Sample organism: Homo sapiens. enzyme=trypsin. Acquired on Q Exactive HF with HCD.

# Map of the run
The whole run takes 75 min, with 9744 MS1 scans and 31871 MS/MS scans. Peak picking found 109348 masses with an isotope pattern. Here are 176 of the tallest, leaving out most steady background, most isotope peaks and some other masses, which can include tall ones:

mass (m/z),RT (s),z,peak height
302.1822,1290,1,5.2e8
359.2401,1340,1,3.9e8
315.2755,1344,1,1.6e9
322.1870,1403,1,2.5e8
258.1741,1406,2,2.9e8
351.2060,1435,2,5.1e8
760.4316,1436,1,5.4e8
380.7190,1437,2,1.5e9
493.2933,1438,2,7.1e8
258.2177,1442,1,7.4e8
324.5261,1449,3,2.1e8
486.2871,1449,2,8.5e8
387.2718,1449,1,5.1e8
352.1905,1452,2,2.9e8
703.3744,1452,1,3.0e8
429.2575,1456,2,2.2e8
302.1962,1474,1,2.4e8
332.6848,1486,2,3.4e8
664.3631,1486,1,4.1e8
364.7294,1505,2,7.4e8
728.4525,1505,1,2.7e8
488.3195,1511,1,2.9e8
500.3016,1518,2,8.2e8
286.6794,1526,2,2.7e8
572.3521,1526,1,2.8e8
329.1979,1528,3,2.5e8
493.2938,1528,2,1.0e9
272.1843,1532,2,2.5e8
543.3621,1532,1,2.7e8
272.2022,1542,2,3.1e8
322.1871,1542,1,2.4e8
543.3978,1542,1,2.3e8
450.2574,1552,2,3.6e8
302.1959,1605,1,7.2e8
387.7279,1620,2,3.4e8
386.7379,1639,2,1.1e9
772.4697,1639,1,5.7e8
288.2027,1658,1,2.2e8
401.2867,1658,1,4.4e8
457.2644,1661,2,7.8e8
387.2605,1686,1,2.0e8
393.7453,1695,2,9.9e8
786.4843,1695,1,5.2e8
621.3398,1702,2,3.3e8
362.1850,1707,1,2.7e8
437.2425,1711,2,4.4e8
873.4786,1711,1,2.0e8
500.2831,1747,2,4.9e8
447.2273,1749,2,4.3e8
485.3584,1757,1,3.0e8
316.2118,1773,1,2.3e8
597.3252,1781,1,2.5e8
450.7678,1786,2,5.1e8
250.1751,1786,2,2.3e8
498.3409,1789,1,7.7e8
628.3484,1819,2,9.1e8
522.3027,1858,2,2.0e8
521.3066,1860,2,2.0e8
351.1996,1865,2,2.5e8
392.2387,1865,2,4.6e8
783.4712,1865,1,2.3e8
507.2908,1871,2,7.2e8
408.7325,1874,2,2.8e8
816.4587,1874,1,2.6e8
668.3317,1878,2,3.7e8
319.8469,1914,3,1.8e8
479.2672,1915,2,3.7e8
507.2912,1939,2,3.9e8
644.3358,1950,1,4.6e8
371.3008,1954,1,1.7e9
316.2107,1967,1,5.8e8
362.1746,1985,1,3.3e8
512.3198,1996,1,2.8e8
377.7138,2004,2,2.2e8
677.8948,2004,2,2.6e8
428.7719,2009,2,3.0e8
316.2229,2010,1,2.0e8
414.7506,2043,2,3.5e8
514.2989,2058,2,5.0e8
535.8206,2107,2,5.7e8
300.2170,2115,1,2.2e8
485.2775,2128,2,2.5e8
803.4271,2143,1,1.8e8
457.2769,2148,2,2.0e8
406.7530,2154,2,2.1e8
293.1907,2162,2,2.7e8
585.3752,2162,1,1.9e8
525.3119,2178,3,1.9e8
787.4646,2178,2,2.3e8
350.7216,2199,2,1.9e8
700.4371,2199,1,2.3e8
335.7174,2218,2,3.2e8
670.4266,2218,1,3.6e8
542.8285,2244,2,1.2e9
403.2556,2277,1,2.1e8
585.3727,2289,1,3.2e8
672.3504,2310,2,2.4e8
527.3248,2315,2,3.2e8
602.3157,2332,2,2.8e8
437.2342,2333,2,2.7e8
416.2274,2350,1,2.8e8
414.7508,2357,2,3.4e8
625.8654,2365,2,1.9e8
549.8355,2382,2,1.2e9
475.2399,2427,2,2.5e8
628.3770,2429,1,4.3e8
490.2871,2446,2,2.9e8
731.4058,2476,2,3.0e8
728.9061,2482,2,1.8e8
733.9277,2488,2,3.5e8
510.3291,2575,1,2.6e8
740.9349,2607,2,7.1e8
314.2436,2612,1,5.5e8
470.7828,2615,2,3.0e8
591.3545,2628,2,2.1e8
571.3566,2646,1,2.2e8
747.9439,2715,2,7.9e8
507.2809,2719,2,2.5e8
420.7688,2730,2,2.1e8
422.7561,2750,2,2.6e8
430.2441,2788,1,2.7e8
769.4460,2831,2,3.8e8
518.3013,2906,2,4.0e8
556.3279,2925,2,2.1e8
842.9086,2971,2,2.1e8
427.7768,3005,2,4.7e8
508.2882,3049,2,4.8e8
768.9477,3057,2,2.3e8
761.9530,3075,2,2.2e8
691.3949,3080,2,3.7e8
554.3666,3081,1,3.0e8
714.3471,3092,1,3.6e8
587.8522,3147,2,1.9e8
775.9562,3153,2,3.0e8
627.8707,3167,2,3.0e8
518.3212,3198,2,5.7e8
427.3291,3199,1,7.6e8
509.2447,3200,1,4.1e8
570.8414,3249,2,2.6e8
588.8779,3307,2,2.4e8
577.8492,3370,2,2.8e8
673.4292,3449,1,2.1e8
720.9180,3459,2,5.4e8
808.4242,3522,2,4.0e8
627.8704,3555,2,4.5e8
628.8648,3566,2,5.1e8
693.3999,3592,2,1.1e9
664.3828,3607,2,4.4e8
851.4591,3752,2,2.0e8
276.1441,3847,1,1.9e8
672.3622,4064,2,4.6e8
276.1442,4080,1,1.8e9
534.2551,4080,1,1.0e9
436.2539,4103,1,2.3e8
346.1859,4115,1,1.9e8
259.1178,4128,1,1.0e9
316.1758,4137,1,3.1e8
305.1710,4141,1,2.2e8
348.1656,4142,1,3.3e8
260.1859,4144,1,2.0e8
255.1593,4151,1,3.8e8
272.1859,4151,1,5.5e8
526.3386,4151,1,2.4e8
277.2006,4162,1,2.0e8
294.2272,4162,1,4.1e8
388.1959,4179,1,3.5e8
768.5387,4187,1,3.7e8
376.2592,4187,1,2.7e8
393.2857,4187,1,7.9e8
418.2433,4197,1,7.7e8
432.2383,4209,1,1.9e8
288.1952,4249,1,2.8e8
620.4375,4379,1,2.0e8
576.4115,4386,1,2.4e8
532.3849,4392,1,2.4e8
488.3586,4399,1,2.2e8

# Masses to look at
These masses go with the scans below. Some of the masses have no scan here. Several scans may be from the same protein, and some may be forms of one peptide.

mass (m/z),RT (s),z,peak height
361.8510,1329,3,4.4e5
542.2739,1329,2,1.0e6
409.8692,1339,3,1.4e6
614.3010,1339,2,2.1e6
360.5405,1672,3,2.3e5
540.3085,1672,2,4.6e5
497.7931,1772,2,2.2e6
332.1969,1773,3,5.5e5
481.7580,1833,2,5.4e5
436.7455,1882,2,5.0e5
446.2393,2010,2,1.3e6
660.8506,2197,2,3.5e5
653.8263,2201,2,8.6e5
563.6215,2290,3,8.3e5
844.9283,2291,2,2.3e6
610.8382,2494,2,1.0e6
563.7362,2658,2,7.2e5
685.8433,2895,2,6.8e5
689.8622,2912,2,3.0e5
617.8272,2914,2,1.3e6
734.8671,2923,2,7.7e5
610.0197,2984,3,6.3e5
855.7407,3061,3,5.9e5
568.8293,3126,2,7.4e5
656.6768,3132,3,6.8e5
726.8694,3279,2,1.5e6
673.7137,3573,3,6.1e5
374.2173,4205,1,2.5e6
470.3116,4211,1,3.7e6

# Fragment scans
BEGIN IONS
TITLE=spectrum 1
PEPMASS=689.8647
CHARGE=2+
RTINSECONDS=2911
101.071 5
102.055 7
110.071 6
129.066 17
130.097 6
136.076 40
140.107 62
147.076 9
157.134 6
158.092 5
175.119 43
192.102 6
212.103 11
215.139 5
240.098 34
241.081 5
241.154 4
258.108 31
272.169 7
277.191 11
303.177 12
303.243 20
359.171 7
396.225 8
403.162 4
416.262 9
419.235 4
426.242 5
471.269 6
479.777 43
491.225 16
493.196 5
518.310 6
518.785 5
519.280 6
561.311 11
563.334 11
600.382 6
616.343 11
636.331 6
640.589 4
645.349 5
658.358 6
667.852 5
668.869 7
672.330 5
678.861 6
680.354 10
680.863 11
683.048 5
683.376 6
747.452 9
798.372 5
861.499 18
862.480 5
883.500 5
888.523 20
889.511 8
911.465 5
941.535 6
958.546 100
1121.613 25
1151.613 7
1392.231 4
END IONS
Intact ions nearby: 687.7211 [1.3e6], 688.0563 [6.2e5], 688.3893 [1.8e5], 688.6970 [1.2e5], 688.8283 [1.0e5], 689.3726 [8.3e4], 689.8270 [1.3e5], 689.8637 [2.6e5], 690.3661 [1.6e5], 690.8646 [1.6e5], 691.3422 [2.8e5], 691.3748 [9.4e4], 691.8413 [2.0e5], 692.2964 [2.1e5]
Annotation:
- y1, 175.119
- y2, 303.177
- y3, 416.262
- y4, 563.334
- y5, 747.452
- y6, 861.499
- y7, 958.546
- y7^2, 479.777
- y8, 1121.613
- y8^2, 561.311
- b2, 258.108
- y1-NH3, 158.092
- y7-NH3^2, 471.269
- b2-H2O, 240.098
- b2-NH3, 241.081
- b3-H2O, 403.162
- b6-H2O, 798.372
- a1, 102.055
- precursor-H2O^2, 680.863
- int PN, 212.103
- int PNK[Propionyl], 396.225
- imm Q, 101.071
- imm Y, 136.076
Best hit: EQYPNK[Propionyl]FIQR (probable, 90%)
From: Cytosolic purine 5'-nucleotidase (NT5C2, P49902)

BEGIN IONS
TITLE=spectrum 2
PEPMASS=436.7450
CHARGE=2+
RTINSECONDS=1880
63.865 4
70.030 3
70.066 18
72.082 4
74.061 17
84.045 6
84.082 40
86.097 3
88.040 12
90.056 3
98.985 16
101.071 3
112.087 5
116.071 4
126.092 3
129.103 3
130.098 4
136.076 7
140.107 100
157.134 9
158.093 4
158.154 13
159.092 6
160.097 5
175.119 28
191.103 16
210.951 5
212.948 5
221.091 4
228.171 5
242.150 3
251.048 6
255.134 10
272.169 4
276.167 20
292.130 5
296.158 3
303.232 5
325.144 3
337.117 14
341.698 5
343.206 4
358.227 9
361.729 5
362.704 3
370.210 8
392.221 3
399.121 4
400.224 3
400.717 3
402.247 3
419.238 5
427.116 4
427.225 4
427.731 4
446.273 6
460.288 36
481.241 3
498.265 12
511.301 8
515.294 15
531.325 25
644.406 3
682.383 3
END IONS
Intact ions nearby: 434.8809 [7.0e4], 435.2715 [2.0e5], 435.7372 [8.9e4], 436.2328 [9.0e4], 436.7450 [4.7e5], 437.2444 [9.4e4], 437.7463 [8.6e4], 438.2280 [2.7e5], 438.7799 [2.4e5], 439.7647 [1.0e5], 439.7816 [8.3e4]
Annotation:
- y1, 90.056
- y2, 191.103
- b2, 242.150
- b3, 370.210
- b4, 498.265
- b5, 682.383
- b5^2, 341.698
- b6^2, 392.221
- b4-NH3, 481.241
- a1, 157.134
- imm T, 74.061
- imm Q-NH3, 84.045
- imm Q, 101.071
Best hit: K[Propionyl]GQQK[Propionyl]TA (unlikely, 30%) / [Propionyl]-KGQQK[Propionyl]TA (unlikely, 5%) / something else (likely, 65%)
From: Histone H2A.V (H2AZ2, Q71UI9) (or a close relative), if the peptide is right

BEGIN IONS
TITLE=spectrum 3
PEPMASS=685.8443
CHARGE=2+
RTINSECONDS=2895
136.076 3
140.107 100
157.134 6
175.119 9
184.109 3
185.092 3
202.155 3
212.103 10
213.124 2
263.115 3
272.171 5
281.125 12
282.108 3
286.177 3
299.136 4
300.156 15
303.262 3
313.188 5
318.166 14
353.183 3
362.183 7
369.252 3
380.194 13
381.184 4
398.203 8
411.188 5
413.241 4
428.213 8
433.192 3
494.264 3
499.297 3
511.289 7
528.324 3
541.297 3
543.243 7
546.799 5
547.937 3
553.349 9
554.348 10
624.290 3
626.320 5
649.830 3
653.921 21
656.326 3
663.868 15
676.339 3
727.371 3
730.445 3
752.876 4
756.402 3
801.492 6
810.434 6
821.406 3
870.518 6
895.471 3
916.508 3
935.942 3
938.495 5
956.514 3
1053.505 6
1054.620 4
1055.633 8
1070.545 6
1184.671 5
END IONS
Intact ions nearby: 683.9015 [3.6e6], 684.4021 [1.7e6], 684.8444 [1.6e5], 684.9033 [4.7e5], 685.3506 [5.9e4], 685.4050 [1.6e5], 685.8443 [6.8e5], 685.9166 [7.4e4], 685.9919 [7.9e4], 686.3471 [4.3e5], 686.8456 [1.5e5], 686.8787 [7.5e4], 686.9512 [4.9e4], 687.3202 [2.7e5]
Annotation:
- y2, 318.166
- y3, 433.192
- b2, 212.103
- b3, 299.136
- b4, 398.203
- b5, 511.289
- b6, 626.320
- b7, 810.434
- b8, 938.495
- b9, 1053.505
- y2-H2O, 300.156
- y4-H2O, 543.243
- y5-H2O, 727.371
- b3-H2O, 281.125
- b3-NH3, 282.108
- b4-H2O, 380.194
- b4-NH3, 381.184
- b5-NH3, 494.264
- a2, 184.109
- int IDK[Propionyl], 413.241
- int DK[Propionyl]Q, 428.213
- int IDK[Propionyl]Q, 541.297
Best hit: NPSVIDK[Propionyl]QDK[Propionyl]D (probable, 90%)
From: Complex I assembly factor TIMMDC1, mitochondrial (TIMMDC1, Q9NPL8)

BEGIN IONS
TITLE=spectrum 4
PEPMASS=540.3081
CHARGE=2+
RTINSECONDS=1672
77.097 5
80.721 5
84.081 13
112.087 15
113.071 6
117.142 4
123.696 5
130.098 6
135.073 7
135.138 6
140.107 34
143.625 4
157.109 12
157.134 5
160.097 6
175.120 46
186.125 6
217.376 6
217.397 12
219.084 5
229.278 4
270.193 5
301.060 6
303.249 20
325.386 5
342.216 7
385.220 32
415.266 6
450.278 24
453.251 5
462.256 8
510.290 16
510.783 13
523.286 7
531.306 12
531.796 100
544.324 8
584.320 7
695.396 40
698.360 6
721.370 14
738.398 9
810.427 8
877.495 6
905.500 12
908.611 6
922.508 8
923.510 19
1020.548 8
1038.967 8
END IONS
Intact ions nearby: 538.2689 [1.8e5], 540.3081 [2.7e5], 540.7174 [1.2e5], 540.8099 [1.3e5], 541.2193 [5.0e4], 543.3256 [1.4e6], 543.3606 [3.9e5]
Annotation:
- y1, 175.120
- y5, 695.396
- y6, 810.427
- y7, 923.510
- y7^2, 462.256
- b2, 270.193
- b3, 385.220
- b5, 584.320
- b6, 721.370
- b7, 905.500
- b7^2, 453.251
- y1-H2O, 157.109
- y2-NH3, 342.216
- precursor-H2O^2, 531.306
- precursor-NH3^2, 531.796
- imm R-NH3, 112.087
Best hit: RIDAQHK[Propionyl]R (probable, 90%)
From: Propionyl-CoA carboxylase beta chain, mitochondrial (PCCB, P05166)

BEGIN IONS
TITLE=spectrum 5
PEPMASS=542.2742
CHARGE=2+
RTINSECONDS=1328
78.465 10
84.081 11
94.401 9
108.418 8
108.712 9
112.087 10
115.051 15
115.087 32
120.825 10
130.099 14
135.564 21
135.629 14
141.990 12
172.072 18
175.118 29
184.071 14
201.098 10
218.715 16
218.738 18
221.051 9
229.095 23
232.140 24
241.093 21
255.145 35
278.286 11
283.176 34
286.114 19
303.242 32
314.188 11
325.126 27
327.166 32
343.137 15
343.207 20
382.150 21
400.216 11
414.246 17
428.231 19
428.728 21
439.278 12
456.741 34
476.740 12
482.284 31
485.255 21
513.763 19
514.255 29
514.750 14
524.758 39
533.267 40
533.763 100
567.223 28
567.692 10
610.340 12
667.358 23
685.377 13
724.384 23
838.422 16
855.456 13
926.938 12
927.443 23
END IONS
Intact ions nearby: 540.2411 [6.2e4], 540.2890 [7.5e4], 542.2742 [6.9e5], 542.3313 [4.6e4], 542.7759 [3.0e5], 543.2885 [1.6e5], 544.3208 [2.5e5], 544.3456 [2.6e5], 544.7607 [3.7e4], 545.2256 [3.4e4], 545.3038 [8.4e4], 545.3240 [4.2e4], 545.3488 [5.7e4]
Annotation:
- y1, 175.118
- y2, 232.140
- y10, 855.456
- y10^2, 428.231
- y11^2, 456.741
- y12^2, 485.255
- y13^2, 513.763
- b2, 115.051
- b3, 172.072
- b4, 229.095
- b5, 286.114
- b6, 343.137
- y4-NH3, 482.284
- y6-NH3, 610.340
- y7-NH3, 667.358
- y8-NH3, 724.384
- y10-NH3, 838.422
- y12-NH3^2, 476.740
- b6-H2O, 325.126
- b7-H2O, 382.150
- b10-H2O, 567.223
- a4, 201.098
- precursor-H2O^2, 533.267
- precursor-NH3^2, 533.763
- imm R-NH3, 112.087
Best hit: GGGGGGGGGAPR[Methyl]GR (probable, 85%) / something else (unlikely, 15%)
From: Serine/arginine-rich splicing factor 1 (SRSF1, Q07955)

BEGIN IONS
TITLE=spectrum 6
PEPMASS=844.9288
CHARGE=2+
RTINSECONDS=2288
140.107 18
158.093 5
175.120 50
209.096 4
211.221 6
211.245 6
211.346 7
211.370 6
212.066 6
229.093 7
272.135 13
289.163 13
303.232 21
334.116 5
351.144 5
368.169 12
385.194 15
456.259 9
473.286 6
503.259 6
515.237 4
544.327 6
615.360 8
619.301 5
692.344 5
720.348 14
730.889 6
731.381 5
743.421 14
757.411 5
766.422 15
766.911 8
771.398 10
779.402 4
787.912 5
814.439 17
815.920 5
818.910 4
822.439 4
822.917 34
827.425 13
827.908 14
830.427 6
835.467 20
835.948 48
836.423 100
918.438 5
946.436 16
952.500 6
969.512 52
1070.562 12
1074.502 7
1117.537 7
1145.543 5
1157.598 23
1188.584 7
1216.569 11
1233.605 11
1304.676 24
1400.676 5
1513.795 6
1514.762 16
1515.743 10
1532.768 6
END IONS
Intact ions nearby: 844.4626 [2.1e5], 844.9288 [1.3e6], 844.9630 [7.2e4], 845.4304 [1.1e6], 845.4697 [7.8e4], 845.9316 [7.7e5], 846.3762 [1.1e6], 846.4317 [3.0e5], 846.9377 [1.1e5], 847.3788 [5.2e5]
Annotation:
- y1, 175.120
- y2, 289.163
- y3, 473.286
- y4, 544.327
- y5, 615.360
- y6, 743.421
- y8, 969.512
- y9, 1070.562
- y10, 1157.598
- y11, 1304.676
- y12^2, 730.889
- y13^2, 787.912
- b2, 229.093
- b3, 385.194
- b5, 619.301
- b6, 720.348
- b8, 946.436
- b9, 1074.502
- b10, 1145.543
- b11, 1216.569
- b12, 1400.676
- b13, 1514.762
- y1-NH3, 158.093
- y2-NH3, 272.135
- y3-NH3, 456.259
- y8-NH3, 952.500
- y13-NH3^2, 779.402
- b2-NH3, 212.066
- b3-NH3, 368.169
- b4-NH3, 515.237
- b12-NH3^2, 692.344
- a11, 1188.584
- precursor-NH3^2, 836.423
Best hit: NNRFSTPEQAAK[Propionyl]NR (probable, 90%)
From: Heterogeneous nuclear ribonucleoprotein L (HNRNPL, P14866)

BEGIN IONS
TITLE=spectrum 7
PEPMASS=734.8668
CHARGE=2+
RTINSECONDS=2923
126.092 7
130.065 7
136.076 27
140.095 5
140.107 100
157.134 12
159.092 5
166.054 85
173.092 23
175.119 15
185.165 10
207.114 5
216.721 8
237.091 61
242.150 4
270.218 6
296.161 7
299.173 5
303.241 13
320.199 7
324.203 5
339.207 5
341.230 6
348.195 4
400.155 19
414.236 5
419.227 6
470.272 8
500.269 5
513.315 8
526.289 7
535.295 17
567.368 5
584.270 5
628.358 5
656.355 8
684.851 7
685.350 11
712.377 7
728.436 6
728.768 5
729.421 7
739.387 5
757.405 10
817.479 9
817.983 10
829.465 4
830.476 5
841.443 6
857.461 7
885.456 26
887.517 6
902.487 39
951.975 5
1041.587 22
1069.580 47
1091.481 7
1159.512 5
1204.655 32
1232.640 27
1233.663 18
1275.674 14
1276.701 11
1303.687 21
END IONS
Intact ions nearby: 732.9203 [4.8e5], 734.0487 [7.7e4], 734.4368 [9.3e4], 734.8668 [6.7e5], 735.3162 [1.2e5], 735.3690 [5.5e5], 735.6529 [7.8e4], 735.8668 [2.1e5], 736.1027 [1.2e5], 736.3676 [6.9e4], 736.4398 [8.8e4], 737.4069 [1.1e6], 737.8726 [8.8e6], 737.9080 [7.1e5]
Annotation:
- y1, 166.054
- y2, 237.091
- y3, 400.155
- y4, 584.270
- b3, 341.230
- b4, 470.272
- b5, 656.355
- b6, 757.405
- b7, 885.456
- b8, 1069.580
- b8^2, 535.295
- b9, 1232.640
- b10, 1303.687
- y2-CH4SO, 173.092
- b3-NH3, 324.203
- b6-H2O, 739.387
- b8-H2O^2, 526.289
- a2, 157.134
- a5, 628.358
- a7, 857.461
- a8, 1041.587
- a9, 1204.655
- int K[Propionyl]Y-CO, 320.199
- int K[Propionyl]Y, 348.195
- int TQK[Propionyl], 414.236
- int K[Propionyl]YA, 419.227
- imm Y, 136.076
- imm W, 159.092
Best hit: IAREWTQK[Propionyl]YAM[Oxidation] (likely, 65%) / LAREWTQK[Propionyl]YAM[Oxidation] (unlikely, 25%)
From: Ubiquitin-conjugating enzyme E2 D2 (UBE2D2, P62837) (or a close relative)

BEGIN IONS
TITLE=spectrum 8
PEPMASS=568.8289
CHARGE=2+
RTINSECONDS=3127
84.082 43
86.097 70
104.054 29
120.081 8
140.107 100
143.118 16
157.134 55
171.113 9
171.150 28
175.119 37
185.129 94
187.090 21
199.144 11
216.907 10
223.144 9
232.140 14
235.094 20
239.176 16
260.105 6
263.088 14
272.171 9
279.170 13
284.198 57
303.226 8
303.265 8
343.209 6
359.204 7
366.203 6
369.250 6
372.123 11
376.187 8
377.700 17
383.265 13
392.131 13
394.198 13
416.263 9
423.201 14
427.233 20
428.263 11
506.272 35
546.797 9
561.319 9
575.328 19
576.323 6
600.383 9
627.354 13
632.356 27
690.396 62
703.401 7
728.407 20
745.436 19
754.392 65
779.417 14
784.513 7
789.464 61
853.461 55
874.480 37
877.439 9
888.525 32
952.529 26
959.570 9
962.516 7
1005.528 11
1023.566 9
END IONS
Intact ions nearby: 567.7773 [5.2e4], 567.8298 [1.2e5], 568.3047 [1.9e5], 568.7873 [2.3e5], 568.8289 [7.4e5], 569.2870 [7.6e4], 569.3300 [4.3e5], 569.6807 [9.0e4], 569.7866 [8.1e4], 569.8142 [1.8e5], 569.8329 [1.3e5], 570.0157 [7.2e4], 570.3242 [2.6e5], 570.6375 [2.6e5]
Annotation:
- y1, 175.119
- y3, 423.201
- y5, 754.392
- y5^2, 377.700
- y6, 853.461
- y6^2, 427.233
- y7, 952.529
- y8, 1023.566
- b2, 185.129
- b3, 284.198
- b4, 383.265
- y3-CH4SO, 359.204
- y4-CH4SO, 506.272
- y5-CH4SO, 690.396
- y6-CH4SO, 789.464
- y7-CH4SO, 888.525
- y8-CH4SO, 959.570
- a2, 157.134
- imm L/I, 86.097
- imm M, 104.054
- imm F, 120.081
Best hit: LAVVK[Propionyl]FTM[Oxidation]R (probable, 90%)
From: Thioredoxin-like protein 1 (TXNL1, O43396)

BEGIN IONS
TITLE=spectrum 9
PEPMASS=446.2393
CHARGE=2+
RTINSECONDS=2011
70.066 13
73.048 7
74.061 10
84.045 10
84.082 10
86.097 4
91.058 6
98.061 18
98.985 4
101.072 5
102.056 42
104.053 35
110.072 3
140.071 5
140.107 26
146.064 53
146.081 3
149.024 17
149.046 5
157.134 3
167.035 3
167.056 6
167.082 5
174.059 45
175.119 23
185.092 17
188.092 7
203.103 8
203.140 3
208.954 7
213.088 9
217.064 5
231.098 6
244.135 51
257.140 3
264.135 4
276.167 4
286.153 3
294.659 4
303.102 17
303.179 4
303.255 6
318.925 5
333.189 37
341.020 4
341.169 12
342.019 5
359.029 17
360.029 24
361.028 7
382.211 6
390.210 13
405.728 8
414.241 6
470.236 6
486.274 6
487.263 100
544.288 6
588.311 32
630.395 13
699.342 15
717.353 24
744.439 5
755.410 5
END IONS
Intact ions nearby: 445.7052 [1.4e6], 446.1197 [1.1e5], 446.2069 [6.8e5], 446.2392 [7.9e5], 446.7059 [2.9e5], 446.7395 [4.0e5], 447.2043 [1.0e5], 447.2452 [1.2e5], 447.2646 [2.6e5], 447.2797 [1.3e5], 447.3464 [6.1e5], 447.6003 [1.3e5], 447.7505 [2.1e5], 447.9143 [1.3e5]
Annotation:
- y1, 175.119
- y2, 276.167
- y3, 333.189
- y5, 630.395
- y6, 744.439
- b3-CH4SO, 382.211
- precursor-CH4SO^2, 414.241
- imm T, 74.061
- imm L/I, 86.097
- imm M, 104.053
Best hit: M[Oxidation]NK[Propionyl]LGTR (likely, 75%) / something else (unlikely, 25%)
From: Caveolae-associated protein 1 (CAVIN1, Q6NZI2), if the peptide is right

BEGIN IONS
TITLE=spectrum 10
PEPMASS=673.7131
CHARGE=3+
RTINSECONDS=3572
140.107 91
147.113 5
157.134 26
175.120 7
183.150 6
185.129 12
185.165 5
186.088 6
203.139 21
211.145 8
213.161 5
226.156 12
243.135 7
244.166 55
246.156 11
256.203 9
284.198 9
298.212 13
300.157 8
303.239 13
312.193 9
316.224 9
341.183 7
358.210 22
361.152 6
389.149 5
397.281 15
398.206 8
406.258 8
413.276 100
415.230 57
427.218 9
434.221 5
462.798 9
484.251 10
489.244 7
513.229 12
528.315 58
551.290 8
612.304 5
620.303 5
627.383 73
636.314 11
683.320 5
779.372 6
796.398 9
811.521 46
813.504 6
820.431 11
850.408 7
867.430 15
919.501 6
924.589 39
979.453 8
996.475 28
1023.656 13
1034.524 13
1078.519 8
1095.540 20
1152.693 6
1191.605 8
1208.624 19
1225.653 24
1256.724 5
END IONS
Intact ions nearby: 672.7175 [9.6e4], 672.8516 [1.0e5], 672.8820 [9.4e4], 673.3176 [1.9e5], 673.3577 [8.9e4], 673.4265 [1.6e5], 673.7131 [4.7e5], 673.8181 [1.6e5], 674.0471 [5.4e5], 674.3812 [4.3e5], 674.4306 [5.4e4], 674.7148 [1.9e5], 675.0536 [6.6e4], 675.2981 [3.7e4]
Annotation:
- y1, 147.113
- y2, 244.166
- y3, 358.210
- y4, 415.230
- y5, 528.315
- y6, 627.383
- y7^2, 406.258
- y8, 924.589
- y8^2, 462.798
- y9, 1023.656
- y10, 1152.693
- b2, 185.129
- b5, 484.251
- b8, 796.398
- b9, 867.430
- b10, 996.475
- b11, 1095.540
- b12, 1208.624
- y2-H2O, 226.156
- y3-NH3, 341.183
- y4-NH3, 398.206
- b8-NH3, 779.372
- b9-NH3, 850.408
- b10-NH3, 979.453
- b11-NH3, 1078.519
- b12-NH3, 1191.605
- a2, 157.134
- int VL-CO, 185.165
- int GQ, 186.088
- int VL, 213.161
- int K[Propionyl]V-CO, 256.203
- int K[Propionyl]V, 284.198
- int LK[Propionyl], 298.212
- int AEV, 300.157
- int VLK[Propionyl], 397.281
- int PTNAE, 513.229
Best hit: ALGQNPTNAEVLK[Propionyl]VLGNPK (probable, 90%)
From: Myosin light polypeptide 6 (MYL6, P60660) (or a close relative)

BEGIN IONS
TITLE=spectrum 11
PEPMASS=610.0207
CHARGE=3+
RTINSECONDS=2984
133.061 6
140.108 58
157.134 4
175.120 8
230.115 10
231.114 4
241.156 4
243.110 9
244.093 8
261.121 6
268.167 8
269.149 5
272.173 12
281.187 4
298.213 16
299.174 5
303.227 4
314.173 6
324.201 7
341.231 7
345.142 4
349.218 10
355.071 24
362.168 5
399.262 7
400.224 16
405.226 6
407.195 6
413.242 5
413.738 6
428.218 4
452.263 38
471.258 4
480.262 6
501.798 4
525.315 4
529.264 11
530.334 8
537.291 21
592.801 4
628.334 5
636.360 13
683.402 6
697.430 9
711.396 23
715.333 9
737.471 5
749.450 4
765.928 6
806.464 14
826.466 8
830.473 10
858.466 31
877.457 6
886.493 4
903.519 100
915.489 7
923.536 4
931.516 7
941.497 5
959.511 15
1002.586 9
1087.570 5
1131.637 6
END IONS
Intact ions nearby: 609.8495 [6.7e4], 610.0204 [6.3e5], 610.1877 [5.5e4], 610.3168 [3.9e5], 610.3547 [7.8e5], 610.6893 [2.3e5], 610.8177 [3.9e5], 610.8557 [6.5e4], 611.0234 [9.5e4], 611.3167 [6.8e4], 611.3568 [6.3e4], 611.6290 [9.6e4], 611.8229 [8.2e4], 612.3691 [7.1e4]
Annotation:
- y1, 175.120
- y2, 272.173
- y4, 537.291
- y4^2, 269.149
- y5, 636.360
- y6, 749.450
- y7, 806.464
- y8, 903.519
- y8^2, 452.263
- y9, 1002.586
- y9^2, 501.798
- y10, 1131.637
- y13^2, 765.928
- b2, 298.213
- b3, 399.262
- b5, 697.430
- b5^2, 349.218
- b6, 826.466
- b6^2, 413.738
- y8-NH3, 886.493
- b2-NH3, 281.187
- b6-NH3^2, 405.226
- int PGL, 268.167
- int NK[Propionyl], 299.174
- int K[Propionyl]E, 314.173
- int K[Propionyl]TN, 400.224
- int K[Propionyl]EV, 413.242
- int NK[Propionyl]E, 428.218
- int TNK[Propionyl]E, 529.264
Best hit: LK[Propionyl]TNK[Propionyl]EVPGLVHQPR (likely, 80%) / something else (unlikely, 20%)
From: Uncharacterized protein C1orf21 (C1orf21, Q9H246), if the peptide is right

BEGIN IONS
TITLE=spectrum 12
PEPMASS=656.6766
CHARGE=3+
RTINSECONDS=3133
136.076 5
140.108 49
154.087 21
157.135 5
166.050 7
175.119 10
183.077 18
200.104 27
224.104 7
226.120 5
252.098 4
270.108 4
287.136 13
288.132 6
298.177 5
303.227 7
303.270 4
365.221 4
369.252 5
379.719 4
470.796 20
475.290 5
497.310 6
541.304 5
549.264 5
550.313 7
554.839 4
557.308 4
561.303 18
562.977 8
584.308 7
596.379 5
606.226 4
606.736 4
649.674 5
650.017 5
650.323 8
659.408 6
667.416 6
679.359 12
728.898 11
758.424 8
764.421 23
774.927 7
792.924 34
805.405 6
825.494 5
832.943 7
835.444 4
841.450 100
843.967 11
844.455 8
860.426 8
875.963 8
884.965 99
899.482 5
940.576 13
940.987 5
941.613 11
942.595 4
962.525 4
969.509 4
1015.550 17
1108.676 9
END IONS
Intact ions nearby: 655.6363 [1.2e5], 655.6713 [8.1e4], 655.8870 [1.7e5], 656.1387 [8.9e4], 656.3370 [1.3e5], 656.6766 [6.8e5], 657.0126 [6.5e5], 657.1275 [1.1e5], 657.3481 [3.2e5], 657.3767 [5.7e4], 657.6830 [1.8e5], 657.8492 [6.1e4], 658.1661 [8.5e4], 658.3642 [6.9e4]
Annotation:
- y1, 175.119
- y5, 758.424
- y5^2, 379.719
- y8^2, 550.313
- y10^2, 679.359
- y11^2, 728.898
- y13^2, 792.924
- y14^2, 841.450
- y14^3, 561.303
- y15^2, 884.965
- b2, 200.104
- b3, 287.136
- b15^2, 805.405
- y7-NH3, 969.509
- y14-NH3^2, 832.943
- y15-H2O^2, 875.963
- b2-NH3, 183.077
- b3-NH3, 270.108
- int PGA, 226.120
Best hit: AQSPGAVEEILDRENK[Propionyl]R (probable, 85%) / something else (unlikely, 15%)
From: BET1-like protein (BET1L, Q9NYM9)

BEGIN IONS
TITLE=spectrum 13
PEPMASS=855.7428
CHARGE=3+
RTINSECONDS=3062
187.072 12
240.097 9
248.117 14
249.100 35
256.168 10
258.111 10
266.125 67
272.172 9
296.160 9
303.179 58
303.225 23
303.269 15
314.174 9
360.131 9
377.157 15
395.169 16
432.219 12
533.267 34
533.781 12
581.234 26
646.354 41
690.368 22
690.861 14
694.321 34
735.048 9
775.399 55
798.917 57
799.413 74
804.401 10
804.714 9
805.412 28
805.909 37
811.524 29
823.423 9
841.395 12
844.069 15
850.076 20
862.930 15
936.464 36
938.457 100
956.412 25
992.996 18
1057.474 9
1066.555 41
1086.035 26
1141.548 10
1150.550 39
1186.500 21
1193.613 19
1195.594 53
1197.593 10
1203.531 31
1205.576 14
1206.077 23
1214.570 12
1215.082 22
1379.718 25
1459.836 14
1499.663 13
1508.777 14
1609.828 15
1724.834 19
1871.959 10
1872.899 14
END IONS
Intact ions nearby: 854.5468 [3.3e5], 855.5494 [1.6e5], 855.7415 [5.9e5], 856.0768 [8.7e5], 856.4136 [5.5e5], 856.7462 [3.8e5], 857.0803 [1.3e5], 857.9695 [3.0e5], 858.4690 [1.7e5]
Annotation:
- y2, 303.179
- y3, 432.219
- y4, 533.267
- y5, 646.354
- y6, 775.399
- y7, 938.457
- y8, 1066.555
- y8^2, 533.781
- y9, 1195.594
- y10, 1379.718
- y10^2, 690.368
- y11, 1508.777
- y12, 1609.828
- y12^2, 805.412
- y13, 1724.834
- y13^2, 862.930
- y14^2, 936.464
- y15^2, 992.996
- y17^2, 1086.035
- y18^2, 1150.550
- y19^2, 1214.570
- b2, 266.125
- b3, 395.169
- b5, 581.234
- b6, 694.321
- b7, 841.395
- b8, 956.412
- b9, 1057.474
- b10, 1186.500
- b12, 1499.663
- y18-H2O^2, 1141.548
- y19-H2O^2, 1205.576
- y19-NH3^2, 1206.077
- b2-H2O, 248.117
- b2-NH3, 249.100
- b3-H2O, 377.157
- precursor-NH3^3, 850.076
- int EG, 187.072
- int QE-H2O, 240.097
- int QE, 258.111
- int EK[Propionyl]-H2O, 296.160
- int EK[Propionyl], 314.174
- y12^2 iso1, 805.909
- y19^2 iso1, 1215.082
Best hit: HQEGEIFDTEK[Propionyl]EKYEITEQR (probable, 90%)
From: Large ribosomal subunit protein eL6 (RPL6, Q02878)

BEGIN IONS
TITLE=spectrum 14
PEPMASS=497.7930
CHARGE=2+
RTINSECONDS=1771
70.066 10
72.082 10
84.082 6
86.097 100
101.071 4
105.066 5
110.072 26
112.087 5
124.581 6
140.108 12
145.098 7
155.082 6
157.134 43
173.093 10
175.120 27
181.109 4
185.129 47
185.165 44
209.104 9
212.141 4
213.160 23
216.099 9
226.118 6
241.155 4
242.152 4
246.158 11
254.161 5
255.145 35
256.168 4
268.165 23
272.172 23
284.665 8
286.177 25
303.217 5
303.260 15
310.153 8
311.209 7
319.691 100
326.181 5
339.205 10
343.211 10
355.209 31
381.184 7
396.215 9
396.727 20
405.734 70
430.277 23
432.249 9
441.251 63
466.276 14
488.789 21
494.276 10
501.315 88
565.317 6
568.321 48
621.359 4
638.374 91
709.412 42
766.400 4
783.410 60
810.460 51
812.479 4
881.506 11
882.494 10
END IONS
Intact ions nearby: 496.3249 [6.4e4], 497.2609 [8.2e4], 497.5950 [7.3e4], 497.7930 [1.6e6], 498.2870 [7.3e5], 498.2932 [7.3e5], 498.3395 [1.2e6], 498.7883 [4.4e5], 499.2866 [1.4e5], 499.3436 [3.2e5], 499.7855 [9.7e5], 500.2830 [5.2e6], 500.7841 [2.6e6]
Annotation:
- y1, 175.120
- y2, 246.158
- y3, 430.277
- y4, 501.315
- y5, 638.374
- y5^2, 319.691
- y6, 709.412
- y6^2, 355.209
- y7, 810.460
- y7^2, 405.734
- y8, 881.506
- y8^2, 441.251
- b2, 185.129
- b3, 286.177
- b5, 494.276
- y7-H2O^2, 396.727
- y8-H2O^2, 432.249
- b3-H2O, 268.165
- b4-H2O, 339.205
- a2, 157.134
- a5, 466.276
- precursor-H2O^2, 488.789
- int AT-CO, 145.098
- int AT-H2O, 155.082
- int AT, 173.093
- int AH-CO, 181.109
- int AH, 209.104
- int AK[Propionyl], 256.168
- int TAH, 310.153
- imm L/I, 86.097
- imm H, 110.072
- imm R-NH3, 112.087
Best hit: LATAHAK[Propionyl]AR (probable, 90%)
From: DNA replication licensing factor MCM3 (MCM3, P25205)

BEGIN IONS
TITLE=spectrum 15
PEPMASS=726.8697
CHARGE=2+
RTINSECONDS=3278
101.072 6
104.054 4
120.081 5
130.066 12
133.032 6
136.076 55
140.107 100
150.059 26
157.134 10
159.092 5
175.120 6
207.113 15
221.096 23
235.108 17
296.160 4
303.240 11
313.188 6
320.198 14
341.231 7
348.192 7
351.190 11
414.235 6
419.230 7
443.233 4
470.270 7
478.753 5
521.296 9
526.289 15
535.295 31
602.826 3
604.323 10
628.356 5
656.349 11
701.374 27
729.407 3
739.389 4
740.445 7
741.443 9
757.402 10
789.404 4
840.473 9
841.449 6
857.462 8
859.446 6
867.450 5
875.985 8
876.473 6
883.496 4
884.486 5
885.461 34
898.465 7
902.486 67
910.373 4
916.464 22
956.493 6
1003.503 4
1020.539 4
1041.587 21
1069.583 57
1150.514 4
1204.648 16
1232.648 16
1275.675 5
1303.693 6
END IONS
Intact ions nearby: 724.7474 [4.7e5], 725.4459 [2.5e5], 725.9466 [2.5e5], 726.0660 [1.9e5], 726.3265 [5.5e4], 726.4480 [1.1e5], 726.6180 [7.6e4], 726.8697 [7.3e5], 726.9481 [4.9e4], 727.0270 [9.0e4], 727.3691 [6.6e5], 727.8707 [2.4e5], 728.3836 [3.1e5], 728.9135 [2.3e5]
Annotation:
- y1, 150.059
- y2, 221.096
- b3, 341.231
- b4, 470.270
- b5, 656.349
- b6, 757.402
- b7, 885.461
- b7^2, 443.233
- b8, 1069.583
- b8^2, 535.295
- b9, 1232.648
- b10, 1303.693
- b6-H2O, 739.389
- b7-H2O, 867.450
- b8-H2O^2, 526.289
- a2, 157.134
- a5, 628.356
- a6, 729.407
- a7, 857.462
- a8, 1041.587
- a9, 1204.648
- int TQK[Propionyl], 414.235
- int K[Propionyl]YA, 419.230
- imm Q, 101.072
- imm M, 104.054
- imm Y, 136.076
- imm W, 159.092
Best hit: IAREWTQK[Propionyl]YAM (likely, 65%) / LAREWTQK[Propionyl]YAM (unlikely, 25%)
From: Ubiquitin-conjugating enzyme E2 D2 (UBE2D2, P62837) (or a close relative)

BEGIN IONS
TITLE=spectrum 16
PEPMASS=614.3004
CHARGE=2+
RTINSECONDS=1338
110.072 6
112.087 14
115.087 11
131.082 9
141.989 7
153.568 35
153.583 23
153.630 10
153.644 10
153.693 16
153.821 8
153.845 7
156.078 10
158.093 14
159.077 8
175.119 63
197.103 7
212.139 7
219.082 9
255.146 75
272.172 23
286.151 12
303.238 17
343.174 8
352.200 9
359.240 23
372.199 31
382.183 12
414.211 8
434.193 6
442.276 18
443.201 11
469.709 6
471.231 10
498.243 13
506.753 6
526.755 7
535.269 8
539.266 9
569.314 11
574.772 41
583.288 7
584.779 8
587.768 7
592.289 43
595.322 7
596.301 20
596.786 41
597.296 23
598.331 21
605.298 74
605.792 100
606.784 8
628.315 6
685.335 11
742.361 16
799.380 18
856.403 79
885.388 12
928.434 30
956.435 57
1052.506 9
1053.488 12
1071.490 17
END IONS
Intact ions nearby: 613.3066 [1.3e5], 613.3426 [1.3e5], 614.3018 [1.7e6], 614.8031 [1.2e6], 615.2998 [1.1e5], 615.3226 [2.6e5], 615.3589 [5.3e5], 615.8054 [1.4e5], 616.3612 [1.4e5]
Annotation:
- y1, 175.119
- y2, 272.172
- y8, 628.315
- y9, 685.335
- y9^2, 343.174
- y10, 742.361
- y11, 799.380
- y12, 856.403
- y13^2, 506.753
- y14^2, 535.269
- b2, 159.077
- b4, 372.199
- b13, 885.388
- b13^2, 443.201
- b14, 956.435
- b15, 1053.488
- y1-NH3, 158.093
- y2-NH3, 255.146
- y13-NH3^2, 498.243
- y14-NH3, 1052.506
- y14-NH3^2, 526.755
- b13-H2O^2, 434.193
- b14-H2O^2, 469.709
- a2, 131.082
- a14, 928.434
- precursor-H2O^2, 605.298
- precursor-NH3^2, 605.792
- imm R-NH3, 112.087
Best hit: GTGRGGGGGGGGGAPR (confident, 99%)
From: Serine/arginine-rich splicing factor 1 (SRSF1, Q07955)

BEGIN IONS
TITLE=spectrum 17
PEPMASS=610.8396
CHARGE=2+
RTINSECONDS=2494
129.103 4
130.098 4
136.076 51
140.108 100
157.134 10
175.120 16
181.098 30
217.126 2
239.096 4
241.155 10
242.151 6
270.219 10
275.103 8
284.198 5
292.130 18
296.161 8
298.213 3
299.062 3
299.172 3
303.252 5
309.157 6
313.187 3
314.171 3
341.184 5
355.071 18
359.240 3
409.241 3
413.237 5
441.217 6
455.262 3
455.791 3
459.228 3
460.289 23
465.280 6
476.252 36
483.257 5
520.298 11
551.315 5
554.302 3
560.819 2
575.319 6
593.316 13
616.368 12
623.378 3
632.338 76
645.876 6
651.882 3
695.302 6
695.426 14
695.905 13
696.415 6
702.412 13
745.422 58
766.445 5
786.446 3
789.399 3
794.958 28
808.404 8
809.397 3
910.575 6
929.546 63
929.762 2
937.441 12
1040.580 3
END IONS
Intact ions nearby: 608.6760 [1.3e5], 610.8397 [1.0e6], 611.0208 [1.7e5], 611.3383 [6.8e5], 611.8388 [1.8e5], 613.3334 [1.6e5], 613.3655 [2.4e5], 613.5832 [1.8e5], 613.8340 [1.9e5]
Annotation:
- y1, 175.120
- y2, 359.240
- y3, 460.289
- y4, 575.319
- y5, 632.338
- y6, 745.422
- y7, 929.546
- y7^2, 465.280
- b2, 292.130
- b3, 476.252
- y8-NH3, 1040.580
- y8-H2O^2, 520.298
- b2-NH3, 275.103
- b3-NH3, 459.228
- int K[Propionyl]I-CO, 270.219
- int K[Propionyl]I, 298.213
- int QK[Propionyl], 313.187
- imm Y, 136.076
Best hit: YQK[Propionyl]IGDTK[Propionyl]R (probable, 90%)
From: Casein kinase I isoform gamma-1 (CSNK1G1, Q9HCP0) (or a close relative)

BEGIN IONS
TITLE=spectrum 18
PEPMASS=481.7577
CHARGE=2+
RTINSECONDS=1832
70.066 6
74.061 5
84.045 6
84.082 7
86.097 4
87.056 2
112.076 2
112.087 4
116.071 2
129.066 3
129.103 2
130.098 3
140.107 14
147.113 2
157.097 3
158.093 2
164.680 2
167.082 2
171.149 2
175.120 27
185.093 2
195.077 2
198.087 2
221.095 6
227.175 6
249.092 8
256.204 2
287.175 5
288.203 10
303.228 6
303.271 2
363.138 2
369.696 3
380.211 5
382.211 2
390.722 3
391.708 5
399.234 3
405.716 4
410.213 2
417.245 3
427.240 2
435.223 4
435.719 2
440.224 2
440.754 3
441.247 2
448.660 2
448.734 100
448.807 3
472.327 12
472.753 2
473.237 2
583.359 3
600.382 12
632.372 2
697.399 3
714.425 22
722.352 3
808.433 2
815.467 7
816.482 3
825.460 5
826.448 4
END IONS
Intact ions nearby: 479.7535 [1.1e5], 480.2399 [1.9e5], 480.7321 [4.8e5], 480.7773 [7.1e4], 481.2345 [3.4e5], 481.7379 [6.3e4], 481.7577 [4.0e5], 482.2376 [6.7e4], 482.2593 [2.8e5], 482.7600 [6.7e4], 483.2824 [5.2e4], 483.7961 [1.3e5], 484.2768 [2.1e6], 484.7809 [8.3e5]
Annotation:
- y1, 175.120
- y2, 288.203
- y3, 472.327
- y4, 600.382
- y5, 714.425
- y6, 815.467
- b2, 249.092
- b3, 363.138
- y1-NH3, 158.093
- y4-NH3, 583.359
- y5-NH3, 697.399
- y6-H2O^2, 399.234
- b2-CH4SO, 185.093
- a2, 221.095
- precursor-H2O^2, 472.753
- precursor-NH3^2, 473.237
- imm T, 74.061
- imm Q-NH3, 84.045
- imm L/I, 86.097
- imm N, 87.056
- imm R-NH3, 112.087
Best hit: M[Oxidation]TNQK[Propionyl]IR (probable, 90%)
From: Renin receptor (ATP6AP2, O75787)

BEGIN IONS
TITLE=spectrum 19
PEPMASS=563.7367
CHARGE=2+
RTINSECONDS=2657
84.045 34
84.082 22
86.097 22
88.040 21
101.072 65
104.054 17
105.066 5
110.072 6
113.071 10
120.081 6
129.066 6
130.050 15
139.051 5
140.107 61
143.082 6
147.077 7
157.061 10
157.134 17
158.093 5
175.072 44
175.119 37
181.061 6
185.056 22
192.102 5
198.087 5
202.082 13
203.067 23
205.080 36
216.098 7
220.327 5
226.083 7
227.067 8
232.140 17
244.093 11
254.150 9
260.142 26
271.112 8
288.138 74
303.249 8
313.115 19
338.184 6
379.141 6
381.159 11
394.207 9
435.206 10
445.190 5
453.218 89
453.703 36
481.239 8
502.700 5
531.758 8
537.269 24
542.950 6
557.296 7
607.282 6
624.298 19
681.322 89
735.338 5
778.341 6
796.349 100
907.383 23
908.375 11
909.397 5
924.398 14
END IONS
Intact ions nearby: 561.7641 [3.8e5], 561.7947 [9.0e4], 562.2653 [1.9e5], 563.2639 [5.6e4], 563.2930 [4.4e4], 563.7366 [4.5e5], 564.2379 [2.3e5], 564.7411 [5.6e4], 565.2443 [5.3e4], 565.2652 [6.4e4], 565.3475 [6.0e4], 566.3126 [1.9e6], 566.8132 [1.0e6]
Annotation: none
Best hit: unidentified

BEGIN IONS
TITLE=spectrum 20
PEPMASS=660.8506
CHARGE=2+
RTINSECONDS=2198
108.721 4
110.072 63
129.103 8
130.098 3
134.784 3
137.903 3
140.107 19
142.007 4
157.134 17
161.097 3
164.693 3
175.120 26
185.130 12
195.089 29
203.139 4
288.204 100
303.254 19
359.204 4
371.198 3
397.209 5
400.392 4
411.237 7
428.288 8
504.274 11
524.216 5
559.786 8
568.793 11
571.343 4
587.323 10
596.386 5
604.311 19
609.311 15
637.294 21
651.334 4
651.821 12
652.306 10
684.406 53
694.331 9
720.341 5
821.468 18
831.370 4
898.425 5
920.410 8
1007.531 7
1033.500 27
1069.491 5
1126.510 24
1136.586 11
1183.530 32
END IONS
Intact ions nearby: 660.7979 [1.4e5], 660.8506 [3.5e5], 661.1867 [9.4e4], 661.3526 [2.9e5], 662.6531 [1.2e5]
Annotation:
- y1, 175.120
- y2, 288.204
- y5, 684.406
- y6, 821.468
- y6^2, 411.237
- y8, 1007.531
- y8^2, 504.274
- y9, 1136.586
- y9^2, 568.793
- y10^2, 604.311
- b2, 185.130
- b4, 371.198
- b6, 637.294
- b9, 1033.500
- y9-H2O^2, 559.786
- a2, 157.134
- int PK[Propionyl]D, 397.209
- imm H, 110.072
Best hit: IAEGEHPK[Propionyl]DIR (probable, 90%)
From: Dolichyl-diphosphooligosaccharide--protein glycosyltransferase subunit STT3B (STT3B, Q8TCJ2)

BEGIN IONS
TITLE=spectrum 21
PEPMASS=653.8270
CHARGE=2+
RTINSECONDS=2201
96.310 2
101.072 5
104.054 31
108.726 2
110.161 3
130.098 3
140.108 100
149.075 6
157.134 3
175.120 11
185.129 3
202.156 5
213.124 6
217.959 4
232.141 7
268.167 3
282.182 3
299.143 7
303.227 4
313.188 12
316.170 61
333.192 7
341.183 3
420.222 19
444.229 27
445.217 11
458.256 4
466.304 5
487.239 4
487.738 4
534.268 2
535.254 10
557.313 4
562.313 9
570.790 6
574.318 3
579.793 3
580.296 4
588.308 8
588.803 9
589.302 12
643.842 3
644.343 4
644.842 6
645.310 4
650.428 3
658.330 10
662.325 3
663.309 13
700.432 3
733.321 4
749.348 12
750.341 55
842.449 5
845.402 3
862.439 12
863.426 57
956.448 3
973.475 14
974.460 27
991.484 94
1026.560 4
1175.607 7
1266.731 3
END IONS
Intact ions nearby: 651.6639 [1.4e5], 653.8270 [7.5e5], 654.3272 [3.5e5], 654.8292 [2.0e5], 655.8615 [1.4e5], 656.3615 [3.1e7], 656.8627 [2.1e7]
Annotation:
- y1, 175.120
- y5, 750.341
- y6, 863.426
- y7, 991.484
- y8, 1175.607
- y8^2, 588.308
- b2, 316.170
- b3, 444.229
- b4, 557.313
- y5-NH3, 733.321
- y7-H2O, 973.475
- y7-NH3, 974.460
- y7-H2O^2, 487.239
- y7-NH3^2, 487.738
- y8-NH3^2, 579.793
- b2-NH3, 299.143
- precursor-NH3^2, 645.310
- int K[Propionyl]Q, 313.188
- imm Q, 101.072
- imm M, 104.054
- y8-NH3^2 iso1, 580.296
Best hit: MK[Propionyl]QIM[Oxidation]EDK[Propionyl]R (probable, 90%)
From: UDP-glucuronosyltransferase 3A2 (UGT3A2, Q3SY77)

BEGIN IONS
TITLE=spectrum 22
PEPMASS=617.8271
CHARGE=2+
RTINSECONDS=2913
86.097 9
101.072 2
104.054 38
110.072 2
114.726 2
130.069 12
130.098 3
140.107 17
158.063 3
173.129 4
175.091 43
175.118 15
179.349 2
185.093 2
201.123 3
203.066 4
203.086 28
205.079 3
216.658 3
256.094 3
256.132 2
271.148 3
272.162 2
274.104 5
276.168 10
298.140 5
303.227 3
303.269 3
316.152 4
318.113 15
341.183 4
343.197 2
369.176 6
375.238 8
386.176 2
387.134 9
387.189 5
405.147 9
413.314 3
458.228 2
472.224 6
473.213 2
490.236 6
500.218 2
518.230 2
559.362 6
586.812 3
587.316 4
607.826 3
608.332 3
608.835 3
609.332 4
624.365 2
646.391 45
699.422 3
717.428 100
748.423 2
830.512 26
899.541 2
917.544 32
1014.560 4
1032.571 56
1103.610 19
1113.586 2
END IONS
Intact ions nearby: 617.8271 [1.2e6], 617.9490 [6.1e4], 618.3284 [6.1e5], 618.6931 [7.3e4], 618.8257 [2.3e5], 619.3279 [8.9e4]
Annotation:
- y1, 175.118
- y2, 276.168
- y3, 375.238
- y4, 559.362
- y5, 646.391
- y6, 717.428
- y7, 830.512
- y8, 917.544
- y9, 1032.571
- y10, 1103.610
- b2, 203.086
- b3, 318.113
- b4, 405.147
- b5, 518.230
- y6-H2O, 699.422
- y8-H2O, 899.541
- y9-H2O, 1014.560
- b4-H2O, 387.134
- b5-H2O, 500.218
- a2, 175.091
- a5, 490.236
- int SL-CO, 173.129
- int SL, 201.123
- int DS, 203.066
- int ADS-H2O, 256.094
- int SK[Propionyl], 272.162
- int ADS, 274.104
- int DSL-H2O, 298.140
- int DSL, 316.152
- int ASK[Propionyl], 343.197
- int ADSL, 387.189
- imm L/I, 86.097
- imm M, 104.054
Best hit: MADSLASK[Propionyl]VTR (probable, 90%)
From: BET1-like protein (BET1L, Q9NYM9)

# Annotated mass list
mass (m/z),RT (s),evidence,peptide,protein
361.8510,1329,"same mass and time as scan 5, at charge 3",GGGGGGGGGAPR[Methyl]GR,SRSF1
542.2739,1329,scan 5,GGGGGGGGGAPR[Methyl]GR,SRSF1
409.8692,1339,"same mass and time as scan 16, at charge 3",GTGRGGGGGGGGGAPR,SRSF1
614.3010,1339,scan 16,GTGRGGGGGGGGGAPR,SRSF1
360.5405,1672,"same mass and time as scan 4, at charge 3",RIDAQHK[Propionyl]R,PCCB
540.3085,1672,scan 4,RIDAQHK[Propionyl]R,PCCB
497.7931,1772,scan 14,LATAHAK[Propionyl]AR,MCM3
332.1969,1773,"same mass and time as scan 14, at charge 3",LATAHAK[Propionyl]AR,MCM3
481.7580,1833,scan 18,M[Oxidation]TNQK[Propionyl]IR,ATP6AP2
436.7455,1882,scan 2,K[Propionyl]GQQK[Propionyl]TA (only a guess),"H2AZ2 (or a close relative), if the peptide is right"
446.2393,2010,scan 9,M[Oxidation]NK[Propionyl]LGTR (uncertain),"CAVIN1, if the peptide is right"
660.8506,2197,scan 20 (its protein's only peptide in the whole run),IAEGEHPK[Propionyl]DIR,STT3B (rests on one peptide)
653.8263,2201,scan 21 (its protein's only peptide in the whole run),MK[Propionyl]QIM[Oxidation]EDK[Propionyl]R,UGT3A2 (rests on one peptide)
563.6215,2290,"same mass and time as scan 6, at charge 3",NNRFSTPEQAAK[Propionyl]NR,HNRNPL
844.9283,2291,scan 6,NNRFSTPEQAAK[Propionyl]NR,HNRNPL
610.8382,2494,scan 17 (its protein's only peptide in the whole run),YQK[Propionyl]IGDTK[Propionyl]R,CSNK1G1 (or a close relative) (rests on one peptide)
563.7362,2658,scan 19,unknown,-
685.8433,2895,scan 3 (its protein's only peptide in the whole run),NPSVIDK[Propionyl]QDK[Propionyl]D,TIMMDC1 (rests on one peptide)
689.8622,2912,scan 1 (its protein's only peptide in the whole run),EQYPNK[Propionyl]FIQR,NT5C2 (rests on one peptide)
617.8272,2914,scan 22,MADSLASK[Propionyl]VTR,BET1L
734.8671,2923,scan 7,IAREWTQK[Propionyl]YAM[Oxidation] (I or L uncertain),UBE2D2 (or a close relative)
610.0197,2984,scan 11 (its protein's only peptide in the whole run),LK[Propionyl]TNK[Propionyl]EVPGLVHQPR (uncertain),"C1orf21, if the peptide is right (rests on one peptide)"
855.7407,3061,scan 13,HQEGEIFDTEK[Propionyl]EKYEITEQR,RPL6
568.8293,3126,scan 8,LAVVK[Propionyl]FTM[Oxidation]R,TXNL1
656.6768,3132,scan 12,AQSPGAVEEILDRENK[Propionyl]R,BET1L
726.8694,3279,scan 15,IAREWTQK[Propionyl]YAM (I or L uncertain),UBE2D2 (or a close relative)
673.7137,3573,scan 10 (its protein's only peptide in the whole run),ALGQNPTNAEVLK[Propionyl]VLGNPK,MYL6 (or a close relative) (rests on one peptide)
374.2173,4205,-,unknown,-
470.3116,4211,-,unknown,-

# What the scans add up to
- Scans 5 and 16: 2 peptides of Serine/arginine-rich splicing factor 1 (SRSF1, Q07955). These scans cover residues 94-111 of its 248 residues.
- Scans 12 and 22: 2 peptides of BET1-like protein (BET1L, Q9NYM9). These scans cover residues 7-34 of its 111 residues.